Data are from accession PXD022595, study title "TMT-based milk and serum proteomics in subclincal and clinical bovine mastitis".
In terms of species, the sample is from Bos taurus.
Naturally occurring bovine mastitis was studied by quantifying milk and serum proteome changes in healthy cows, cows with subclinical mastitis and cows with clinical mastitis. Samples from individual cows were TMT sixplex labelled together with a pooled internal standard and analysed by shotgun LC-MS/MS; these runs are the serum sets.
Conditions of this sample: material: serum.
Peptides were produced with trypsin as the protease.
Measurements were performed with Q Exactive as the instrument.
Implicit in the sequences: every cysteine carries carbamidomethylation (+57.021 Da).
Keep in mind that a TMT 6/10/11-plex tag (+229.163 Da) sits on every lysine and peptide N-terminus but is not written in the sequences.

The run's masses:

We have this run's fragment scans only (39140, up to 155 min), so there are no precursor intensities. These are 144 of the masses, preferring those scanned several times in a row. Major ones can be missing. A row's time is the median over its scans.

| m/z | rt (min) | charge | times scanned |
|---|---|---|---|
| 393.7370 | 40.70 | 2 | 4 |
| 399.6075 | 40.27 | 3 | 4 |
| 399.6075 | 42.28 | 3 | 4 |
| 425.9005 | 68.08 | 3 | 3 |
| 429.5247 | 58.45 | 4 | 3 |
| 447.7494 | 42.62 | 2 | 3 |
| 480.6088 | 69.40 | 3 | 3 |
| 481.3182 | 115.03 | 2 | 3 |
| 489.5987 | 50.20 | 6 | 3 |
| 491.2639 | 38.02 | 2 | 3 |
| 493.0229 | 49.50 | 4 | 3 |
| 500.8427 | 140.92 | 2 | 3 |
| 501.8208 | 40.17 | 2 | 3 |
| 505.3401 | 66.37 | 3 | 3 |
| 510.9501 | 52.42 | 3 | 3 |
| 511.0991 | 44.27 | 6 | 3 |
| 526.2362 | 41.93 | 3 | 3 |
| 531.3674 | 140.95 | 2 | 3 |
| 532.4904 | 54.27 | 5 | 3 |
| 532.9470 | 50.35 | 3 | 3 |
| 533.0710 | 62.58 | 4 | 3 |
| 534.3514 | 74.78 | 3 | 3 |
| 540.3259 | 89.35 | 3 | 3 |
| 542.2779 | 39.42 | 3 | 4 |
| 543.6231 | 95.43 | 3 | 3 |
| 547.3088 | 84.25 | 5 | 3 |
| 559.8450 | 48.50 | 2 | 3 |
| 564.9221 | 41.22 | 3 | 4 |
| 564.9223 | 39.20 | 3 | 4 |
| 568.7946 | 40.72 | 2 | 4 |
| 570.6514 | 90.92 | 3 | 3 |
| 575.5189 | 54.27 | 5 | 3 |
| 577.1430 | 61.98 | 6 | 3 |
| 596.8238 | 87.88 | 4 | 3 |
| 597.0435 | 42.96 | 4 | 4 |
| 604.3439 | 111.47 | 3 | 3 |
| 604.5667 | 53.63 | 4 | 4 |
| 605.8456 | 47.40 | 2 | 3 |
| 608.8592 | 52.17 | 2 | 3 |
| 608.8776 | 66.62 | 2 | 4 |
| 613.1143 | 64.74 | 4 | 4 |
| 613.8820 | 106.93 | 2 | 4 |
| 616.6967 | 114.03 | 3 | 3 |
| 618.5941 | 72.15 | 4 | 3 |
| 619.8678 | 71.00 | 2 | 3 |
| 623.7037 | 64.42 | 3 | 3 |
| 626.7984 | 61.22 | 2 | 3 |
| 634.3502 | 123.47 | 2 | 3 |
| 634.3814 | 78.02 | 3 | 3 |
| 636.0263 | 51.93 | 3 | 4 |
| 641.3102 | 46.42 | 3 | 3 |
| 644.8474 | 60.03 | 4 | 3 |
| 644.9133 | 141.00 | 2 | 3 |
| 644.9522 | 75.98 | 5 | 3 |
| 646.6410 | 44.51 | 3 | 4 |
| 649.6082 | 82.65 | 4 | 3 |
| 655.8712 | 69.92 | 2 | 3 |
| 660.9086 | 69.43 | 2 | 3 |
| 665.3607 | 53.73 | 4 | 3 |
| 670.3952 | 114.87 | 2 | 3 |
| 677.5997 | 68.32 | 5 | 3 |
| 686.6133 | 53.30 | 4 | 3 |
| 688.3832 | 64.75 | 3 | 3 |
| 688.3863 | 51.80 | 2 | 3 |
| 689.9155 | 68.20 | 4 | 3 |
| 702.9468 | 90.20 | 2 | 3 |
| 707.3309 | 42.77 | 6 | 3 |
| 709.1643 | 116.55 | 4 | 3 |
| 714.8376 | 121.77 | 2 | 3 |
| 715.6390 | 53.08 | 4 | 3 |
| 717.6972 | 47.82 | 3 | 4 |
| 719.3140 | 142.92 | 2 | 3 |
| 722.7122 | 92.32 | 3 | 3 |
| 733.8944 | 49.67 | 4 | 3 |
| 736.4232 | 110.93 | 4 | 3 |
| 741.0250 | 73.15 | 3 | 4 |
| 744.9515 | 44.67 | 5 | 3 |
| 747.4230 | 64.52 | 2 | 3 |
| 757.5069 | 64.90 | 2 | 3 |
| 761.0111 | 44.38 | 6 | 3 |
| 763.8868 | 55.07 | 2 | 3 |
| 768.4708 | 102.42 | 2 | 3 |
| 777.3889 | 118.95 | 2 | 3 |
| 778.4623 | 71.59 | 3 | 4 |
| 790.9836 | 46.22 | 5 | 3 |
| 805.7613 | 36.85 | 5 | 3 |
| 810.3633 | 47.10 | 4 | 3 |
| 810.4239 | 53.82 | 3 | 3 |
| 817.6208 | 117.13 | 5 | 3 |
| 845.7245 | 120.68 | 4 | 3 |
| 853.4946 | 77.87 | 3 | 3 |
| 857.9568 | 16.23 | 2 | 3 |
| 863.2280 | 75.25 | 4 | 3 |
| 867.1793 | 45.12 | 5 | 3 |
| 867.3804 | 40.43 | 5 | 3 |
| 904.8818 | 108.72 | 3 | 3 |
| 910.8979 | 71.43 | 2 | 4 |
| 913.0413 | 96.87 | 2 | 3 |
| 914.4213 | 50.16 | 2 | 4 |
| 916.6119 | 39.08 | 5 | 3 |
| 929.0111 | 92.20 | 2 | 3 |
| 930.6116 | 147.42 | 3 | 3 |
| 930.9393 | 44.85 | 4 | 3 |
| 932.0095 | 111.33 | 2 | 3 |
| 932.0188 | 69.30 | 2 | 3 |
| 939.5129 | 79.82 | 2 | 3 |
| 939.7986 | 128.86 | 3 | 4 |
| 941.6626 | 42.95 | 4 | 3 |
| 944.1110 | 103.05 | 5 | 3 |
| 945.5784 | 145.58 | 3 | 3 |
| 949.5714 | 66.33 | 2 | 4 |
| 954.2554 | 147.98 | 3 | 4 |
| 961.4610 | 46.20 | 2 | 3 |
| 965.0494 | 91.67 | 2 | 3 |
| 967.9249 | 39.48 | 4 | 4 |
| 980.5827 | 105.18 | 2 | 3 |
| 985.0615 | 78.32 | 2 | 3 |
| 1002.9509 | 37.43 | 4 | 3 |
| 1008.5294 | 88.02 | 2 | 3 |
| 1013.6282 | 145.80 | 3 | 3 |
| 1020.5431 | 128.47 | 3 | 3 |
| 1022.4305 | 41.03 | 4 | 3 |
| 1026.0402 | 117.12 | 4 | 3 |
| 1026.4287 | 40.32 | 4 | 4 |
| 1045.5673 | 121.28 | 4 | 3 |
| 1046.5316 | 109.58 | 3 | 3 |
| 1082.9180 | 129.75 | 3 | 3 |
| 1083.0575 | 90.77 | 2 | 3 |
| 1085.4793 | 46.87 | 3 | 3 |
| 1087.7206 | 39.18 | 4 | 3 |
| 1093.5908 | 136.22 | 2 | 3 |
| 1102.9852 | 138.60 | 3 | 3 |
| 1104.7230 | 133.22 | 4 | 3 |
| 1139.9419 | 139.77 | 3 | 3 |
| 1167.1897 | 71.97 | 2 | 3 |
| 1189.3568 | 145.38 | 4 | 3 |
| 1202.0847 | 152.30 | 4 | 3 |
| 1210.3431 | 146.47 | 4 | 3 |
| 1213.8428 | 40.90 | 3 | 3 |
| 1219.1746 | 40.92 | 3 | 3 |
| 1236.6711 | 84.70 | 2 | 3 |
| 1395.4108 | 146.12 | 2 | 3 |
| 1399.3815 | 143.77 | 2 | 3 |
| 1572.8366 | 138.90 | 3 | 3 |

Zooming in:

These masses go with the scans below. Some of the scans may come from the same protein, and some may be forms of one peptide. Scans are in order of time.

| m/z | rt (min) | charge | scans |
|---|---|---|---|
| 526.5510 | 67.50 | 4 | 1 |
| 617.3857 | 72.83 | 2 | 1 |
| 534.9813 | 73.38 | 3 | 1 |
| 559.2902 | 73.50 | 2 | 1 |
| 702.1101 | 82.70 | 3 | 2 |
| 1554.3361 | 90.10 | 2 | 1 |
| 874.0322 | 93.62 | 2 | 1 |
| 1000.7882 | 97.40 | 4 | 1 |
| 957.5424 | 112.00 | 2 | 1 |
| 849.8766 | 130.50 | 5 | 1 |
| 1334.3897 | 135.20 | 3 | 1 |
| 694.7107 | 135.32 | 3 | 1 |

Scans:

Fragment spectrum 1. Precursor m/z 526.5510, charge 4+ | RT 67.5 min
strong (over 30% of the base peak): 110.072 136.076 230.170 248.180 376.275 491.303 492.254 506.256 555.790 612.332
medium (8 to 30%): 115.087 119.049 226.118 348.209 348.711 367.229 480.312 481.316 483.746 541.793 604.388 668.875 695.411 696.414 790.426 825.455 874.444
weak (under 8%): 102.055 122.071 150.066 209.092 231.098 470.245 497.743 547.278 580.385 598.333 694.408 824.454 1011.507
Annotated peaks: y(1) +K (376.275), y(2) +D (491.303), y(3) +L (604.388), b(6) (874.444), b(7) +H (1011.507), b(7)++ (506.256), b(8)++ +V (555.790), b(9)++ +L (612.332), b(10)++ +I (668.875), b(7)-NH3++ (497.743), b(8)-NH3++ (547.278), imm(E) (102.055), imm(H) (110.072), imm(Y) (136.076), whole tag (230.170)
Likeliest peptide: TEVSNNHVLIYLDK
How sure: secure, 99%
Protein: Alpha-2-macroglobulin (A2M, Q7SIH1)

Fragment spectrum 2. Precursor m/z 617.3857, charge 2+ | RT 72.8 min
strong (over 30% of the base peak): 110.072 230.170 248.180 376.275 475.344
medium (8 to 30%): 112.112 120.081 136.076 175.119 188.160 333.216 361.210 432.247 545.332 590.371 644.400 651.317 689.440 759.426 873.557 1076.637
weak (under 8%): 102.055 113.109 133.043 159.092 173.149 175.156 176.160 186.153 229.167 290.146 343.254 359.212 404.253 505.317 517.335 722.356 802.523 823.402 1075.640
Annotated peaks: y(1) +K (376.275), y(2) +V (475.344), y(3) +D (590.371), y(4) +V (689.440), y(5) +I (802.523), y(6) +A (873.557), b(1) +M (361.210), b(2) +A (432.247), b(3) +I (545.332), b(4) +V (644.400), b(5) +D (759.426), a(1) (333.216), a(2) (404.253), a(3) (517.335), whole tag (230.170)
Likeliest peptide: MAIVDVK
How sure: secure, 99%
Protein: Alpha-2-macroglobulin (A2M, Q7SIH1)

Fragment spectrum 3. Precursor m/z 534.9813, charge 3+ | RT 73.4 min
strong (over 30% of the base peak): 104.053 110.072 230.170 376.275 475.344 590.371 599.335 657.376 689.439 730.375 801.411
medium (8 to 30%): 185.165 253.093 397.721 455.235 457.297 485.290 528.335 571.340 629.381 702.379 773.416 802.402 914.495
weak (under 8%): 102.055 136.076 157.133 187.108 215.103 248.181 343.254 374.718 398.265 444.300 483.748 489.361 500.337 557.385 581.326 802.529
Against scan 2, the neutral mass is about 369.17 Da heavier. Recurring here: that scan's y(1), y(2), y(3), y(4) and y(5). Moved by the same mass: scan 2's b(1) to 730.375 (b(5) here), b(2) to 801.411 (b(6) here), b(3) to 914.495 (b(7) here).
Annotated peaks: y(1) +K (376.275), y(2) +V (475.344), y(3) +D (590.371), y(4) +V (689.439), y(5) +I (802.529), b(3) +PAS (485.290), b(4) +N (599.335), b(5) +M (730.375), b(6) +A (801.411), b(7) +I (914.495), b(4)-H2O (581.326), a(3) (457.297), a(4) (571.340), a(5) (702.379), a(6) (773.416), internal VD-CO (187.108), internal VD (215.103), imm(M) (104.053), whole tag (230.170)
Likeliest peptide: PASNMAIVDVK
How sure: secure, 99%
Protein: Alpha-2-macroglobulin (A2M, Q7SIH1)

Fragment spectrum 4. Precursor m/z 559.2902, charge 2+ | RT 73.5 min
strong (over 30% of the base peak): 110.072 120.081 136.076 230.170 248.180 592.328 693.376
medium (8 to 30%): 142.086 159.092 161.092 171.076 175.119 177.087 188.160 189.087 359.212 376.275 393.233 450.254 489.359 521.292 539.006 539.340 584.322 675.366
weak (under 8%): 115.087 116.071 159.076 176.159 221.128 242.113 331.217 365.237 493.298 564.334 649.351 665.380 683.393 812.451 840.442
Annotated peaks: y(2) +SA (177.087), b(1) +Y (393.233), b(2) +G (450.254), b(3) +A (521.292), b(4) +A (592.328), b(5) +T (693.376), b(6) +F (840.442), y(2)-H2O (159.076), b(5)-H2O (675.366), a(1) (365.237), a(3) (493.298), a(4) (564.334), a(5) (665.380), a(6) (812.451), internal TS-CO (161.092), internal TS-H2O (171.076), internal TS (189.087), imm(F) (120.081), imm(Y) (136.076), whole tag (230.170)
Likeliest peptide: YGAATFTSA
How sure: secure, 99%
Protein: Alpha-2-macroglobulin (A2M, Q7SIH1)

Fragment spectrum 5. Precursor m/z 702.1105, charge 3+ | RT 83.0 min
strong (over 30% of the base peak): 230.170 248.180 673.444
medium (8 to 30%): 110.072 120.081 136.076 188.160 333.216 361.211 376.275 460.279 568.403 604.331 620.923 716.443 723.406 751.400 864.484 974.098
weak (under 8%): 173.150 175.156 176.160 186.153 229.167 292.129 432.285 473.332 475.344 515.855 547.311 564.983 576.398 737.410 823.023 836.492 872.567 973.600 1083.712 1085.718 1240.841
Annotated peaks: y(1) +K (376.275), y(2) +V (475.344), y(4) +PT (673.444), y(5)++ +K (515.855), y(7) +PL (1240.841), y(7)++ (620.923), y(11)++ (823.023), y(12)++ +V (872.567), b(1) +M (361.211), b(2) +V (460.279), b(3) +S (547.311), b(4) +G (604.331), b(5) +F (751.400), b(6) +I (864.484), b(9)++ +PLK (716.443), a(1) (333.216), a(2) (432.285), a(5) (723.406), a(6) (836.492), internal SGF (292.129), internal PLK (568.403), imm(F) (120.081), whole tag (230.170)
Likeliest peptide: MVSGFIPLKPTVK
How sure: secure, 99%
Protein: Alpha-2-macroglobulin (A2M, Q7SIH1)

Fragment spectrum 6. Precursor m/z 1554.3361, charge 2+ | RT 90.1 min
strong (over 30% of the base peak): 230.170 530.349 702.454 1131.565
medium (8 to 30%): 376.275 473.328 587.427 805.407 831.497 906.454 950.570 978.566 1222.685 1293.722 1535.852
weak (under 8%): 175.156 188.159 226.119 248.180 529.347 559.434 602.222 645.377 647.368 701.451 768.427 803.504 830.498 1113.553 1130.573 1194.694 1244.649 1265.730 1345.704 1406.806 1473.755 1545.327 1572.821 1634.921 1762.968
Annotated peaks: y(1) +K (376.275), y(2) +P (473.328), y(3) +G (530.349), y(4) +D (645.377), y(5) +C (805.407), y(6) +T (906.454), y(8) +PQ (1131.565), y(9) +L (1244.649), y(10) +T (1345.704), y(11) +Q (1473.755), y(12) +V (1572.821), b(1) +K (587.427), b(2) +D (702.454), b(3) +E (831.497), b(4) +F (978.566), b(6) +PF (1222.685), b(7) +A (1293.722), b(8) +L (1406.806), b(9) +E (1535.852), b(10) +V (1634.921), b(11) +Q (1762.968), y(8)-H2O (1113.553), y(18)-NH3++ (1130.573), a(1) (559.434), a(3) (803.504), a(4) (950.570), a(6) (1194.694), a(7) (1265.730), parent-H2O++ (1545.327), internal PQ (226.119), internal PQTCD (602.222), whole tag (230.170)
Likeliest peptide: KDEFPFALEVQTLPQTCDGPK
How sure: secure, 99%
Protein: Alpha-2-macroglobulin (A2M, Q7SIH1)

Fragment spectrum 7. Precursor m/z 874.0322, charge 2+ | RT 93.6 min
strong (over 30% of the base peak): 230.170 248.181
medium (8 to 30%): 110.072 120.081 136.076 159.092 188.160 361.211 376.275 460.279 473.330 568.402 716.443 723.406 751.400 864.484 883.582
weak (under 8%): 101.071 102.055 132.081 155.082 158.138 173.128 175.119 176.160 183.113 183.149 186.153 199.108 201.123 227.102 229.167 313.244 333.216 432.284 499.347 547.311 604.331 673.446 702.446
Relative to scan 5, the neutral mass is about 357.26 Da lighter. Shared peaks include scan 5's b(1), b(2), b(3), b(4), b(5), b(6) and b(9)++. Moved by the same mass: scan 5's y(7) to 883.582 (y(6) here).
Annotated peaks: y(4) (673.446), y(6) +PL (883.582), b(1) +M (361.211), b(2) +V (460.279), b(3) +S (547.311), b(4) +G (604.331), b(5) +F (751.400), b(6) +I (864.484), b(9)++ +PLK (716.443), y(2)-H2O (201.123), a(1) (333.216), a(2) (432.284), a(5) (723.406), internal PLK (568.402), imm(F) (120.081), whole tag (230.170)
Likeliest peptide: MVSGFIPLKPTV
How sure: secure, 99%
Protein: Alpha-2-macroglobulin (A2M, Q7SIH1)

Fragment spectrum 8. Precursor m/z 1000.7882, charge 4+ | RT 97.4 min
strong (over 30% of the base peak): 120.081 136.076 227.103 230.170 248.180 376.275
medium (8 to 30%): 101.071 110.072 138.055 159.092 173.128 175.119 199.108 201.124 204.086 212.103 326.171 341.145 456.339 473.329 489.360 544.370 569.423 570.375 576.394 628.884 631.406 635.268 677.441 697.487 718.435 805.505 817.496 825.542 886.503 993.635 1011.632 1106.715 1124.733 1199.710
Annotated peaks: y(1) +K (376.275), y(2) +L (489.360), y(3) +S (576.394), y(4) +T (677.441), y(5) +Q (805.505), b(2) +LL (456.339), b(3) +L (569.423), b(4) +Q (697.487), b(5) +Q (825.542), b(7) +VS (1011.632), b(8) +L (1124.733), b(7)-H2O (993.635), b(8)-H2O (1106.715), internal PEV (326.171), imm(Q) (101.071), imm(Y) (136.076), whole tag (230.170)
Likeliest peptide: LLLQQVSLPEVPGEYSM[Oxidation]SVTGEGCVYLQTSLK
How sure: favoured, 80%
Other possibilities: LLLQQVSLPEVP[Oxidation]GEYSMSVTGEGCVYLQTSLK (outside chance, 5%)
The fragments leave the site open.
Protein: Alpha-2-macroglobulin (A2M, Q7SIH1)

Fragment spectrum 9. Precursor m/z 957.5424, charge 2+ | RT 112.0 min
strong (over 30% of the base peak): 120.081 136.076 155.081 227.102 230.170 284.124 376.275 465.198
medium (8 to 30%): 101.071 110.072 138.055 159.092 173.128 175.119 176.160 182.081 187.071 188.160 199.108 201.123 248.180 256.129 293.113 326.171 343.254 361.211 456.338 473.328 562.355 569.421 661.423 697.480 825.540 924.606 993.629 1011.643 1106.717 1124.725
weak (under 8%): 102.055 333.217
Annotated peaks: y(1) +Y (182.081), y(4) +PGE (465.198), b(1) +L (343.254), b(2) +L (456.338), b(3) +L (569.421), b(4) +Q (697.480), b(5) +Q (825.540), b(6) +V (924.606), b(7) +S (1011.643), b(8) +L (1124.725), y(2)-H2O (293.113), b(7)-H2O (993.629), b(8)-H2O (1106.717), internal PGE (284.124), internal PEV (326.171), imm(Q) (101.071), imm(E) (102.055), imm(Y) (136.076), whole tag (230.170)
Likeliest peptide: LLLQQVSLPEVPGEY
How sure: secure, 99%
Protein: Alpha-2-macroglobulin (A2M, Q7SIH1)

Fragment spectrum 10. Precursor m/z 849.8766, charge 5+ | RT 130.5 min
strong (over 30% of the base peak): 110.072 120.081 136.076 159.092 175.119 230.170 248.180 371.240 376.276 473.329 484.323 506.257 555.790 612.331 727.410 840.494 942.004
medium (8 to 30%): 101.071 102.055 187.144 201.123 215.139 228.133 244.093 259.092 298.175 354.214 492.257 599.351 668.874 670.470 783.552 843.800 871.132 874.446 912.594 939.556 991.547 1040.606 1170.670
Annotated peaks: y(1) +R (175.119), y(3) +PV (371.240), y(4) +I (484.323), y(5) +D (599.351), y(6) +Q (727.410), y(7) +L (840.494), y(8) +V (939.556), y(9) +T (1040.606), b(6) (874.446), b(7)++ +H (506.257), b(8)++ +V (555.790), b(9)++ +L (612.331), b(10)++ +I (668.874), y(3)-NH3 (354.214), internal TL-CO (187.144), internal VT (201.123), internal TL (215.139), internal NE (244.093), imm(Q) (101.071), imm(E) (102.055), imm(H) (110.072), imm(F) (120.081), imm(Y) (136.076), whole tag (230.170)
Likeliest peptide: TEVSNNHVLIYLDKVTNETLTLTFTVLQDIPVR as its M+1 isotope
How sure: favoured, 75%
Other possibilities: TEVSNNHVLIYLDKVTN[Deamidated]ETLTLTFTVLQDIPVR (outside chance, 15%)
A deamidated peptide is hard to tell from a heavier isotope of the unmodified one.
Protein: Alpha-2-macroglobulin (A2M, Q7SIH1)

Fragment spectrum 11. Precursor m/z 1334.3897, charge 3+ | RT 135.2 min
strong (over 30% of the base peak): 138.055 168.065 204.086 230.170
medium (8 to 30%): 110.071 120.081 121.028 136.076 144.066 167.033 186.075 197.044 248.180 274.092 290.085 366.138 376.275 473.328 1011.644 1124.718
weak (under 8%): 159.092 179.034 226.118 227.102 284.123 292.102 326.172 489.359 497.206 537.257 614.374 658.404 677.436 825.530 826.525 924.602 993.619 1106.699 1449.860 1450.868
Annotated peaks: y(1) +K (376.275), y(2) +L (489.359), y(4) +TS (677.436), b(5) (825.530), b(6) +V (924.602), b(7) +S (1011.644), b(8) +L (1124.718), b(11) +PEV (1449.860), b(7)-H2O (993.619), b(8)-H2O (1106.699), imm(Y) (136.076), whole tag (230.170), b(11) 13C (1450.868)
Likeliest peptide: LLLQQVSLPEVP[Oxidation]GEYSMSVTGEGCVYLQTSLK as its M+1 isotope
How sure: uncertain, 50%
Other possibilities: LLLQQVSLPEVPGEYSM[Oxidation]SVTGEGCVYLQTSLK as its M+1 isotope (outside chance, 35%)
The fragments leave the site open.
Protein: Alpha-2-macroglobulin (A2M, Q7SIH1)

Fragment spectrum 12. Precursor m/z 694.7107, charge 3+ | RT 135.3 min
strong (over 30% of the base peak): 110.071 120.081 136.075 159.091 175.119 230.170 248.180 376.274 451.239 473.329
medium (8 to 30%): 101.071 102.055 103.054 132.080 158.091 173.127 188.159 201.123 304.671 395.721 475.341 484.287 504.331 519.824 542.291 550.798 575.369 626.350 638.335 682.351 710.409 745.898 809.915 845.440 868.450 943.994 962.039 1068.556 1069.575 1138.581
Annotated peaks: y(1) +R (175.119), y(6) (682.351), y(8) +SV (868.450), y(10) +SL (1068.556), b(4) (626.350), b(6)++ +FQ (451.239), y(1)-NH3 (158.091), b(4)-H2O++ (304.671), b(8)-H2O++ (542.291), imm(Q) (101.071), imm(H) (110.071), imm(F) (120.081), imm(Y) (136.075), whole tag (230.170)
Likeliest peptide: AHTSFQISLSVSYIGSR
How sure: favoured, 80%
Protein: Alpha-2-macroglobulin (A2M, Q7SIH1), if the peptide is right

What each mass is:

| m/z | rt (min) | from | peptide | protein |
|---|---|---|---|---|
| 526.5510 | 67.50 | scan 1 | TEVSNNHVLIYLDK | A2M |
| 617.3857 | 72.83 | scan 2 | MAIVDVK | A2M |
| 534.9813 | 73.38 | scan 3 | PASNMAIVDVK | A2M |
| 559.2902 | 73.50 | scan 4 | YGAATFTSA | A2M |
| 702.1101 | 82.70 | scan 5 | MVSGFIPLKPTVK | A2M |
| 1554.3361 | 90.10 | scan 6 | KDEFPFALEVQTLPQTCDGPK | A2M |
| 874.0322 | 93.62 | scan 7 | MVSGFIPLKPTV | A2M |
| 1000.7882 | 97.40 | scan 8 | LLLQQVSLPEVPGEYSM[Oxidation]SVTGEGCVYLQTSLK (site uncertain) | A2M |
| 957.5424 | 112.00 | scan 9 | LLLQQVSLPEVPGEY | A2M |
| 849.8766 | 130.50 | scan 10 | TEVSNNHVLIYLDKVTNETLTLTFTVLQDIPVR as its M+1 isotope (uncertain) | A2M |
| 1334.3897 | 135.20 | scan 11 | LLLQQVSLPEVP[Oxidation]GEYSMSVTGEGCVYLQTSLK as its M+1 isotope (site uncertain) | A2M |
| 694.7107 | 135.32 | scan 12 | AHTSFQISLSVSYIGSR (uncertain) | A2M, if the peptide is right |

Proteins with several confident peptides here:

- Scans 1, 2, 3, 4, 5, 6, 7, 8, 9, 10 and 11: 10 peptides of Alpha-2-macroglobulin (A2M, Q7SIH1). These scans cover residues 1301-1309, 1335-1366, 1373-1393, 1411-1434 and 1444-1476 of its 1510 residues. Scan 12 may belong here too.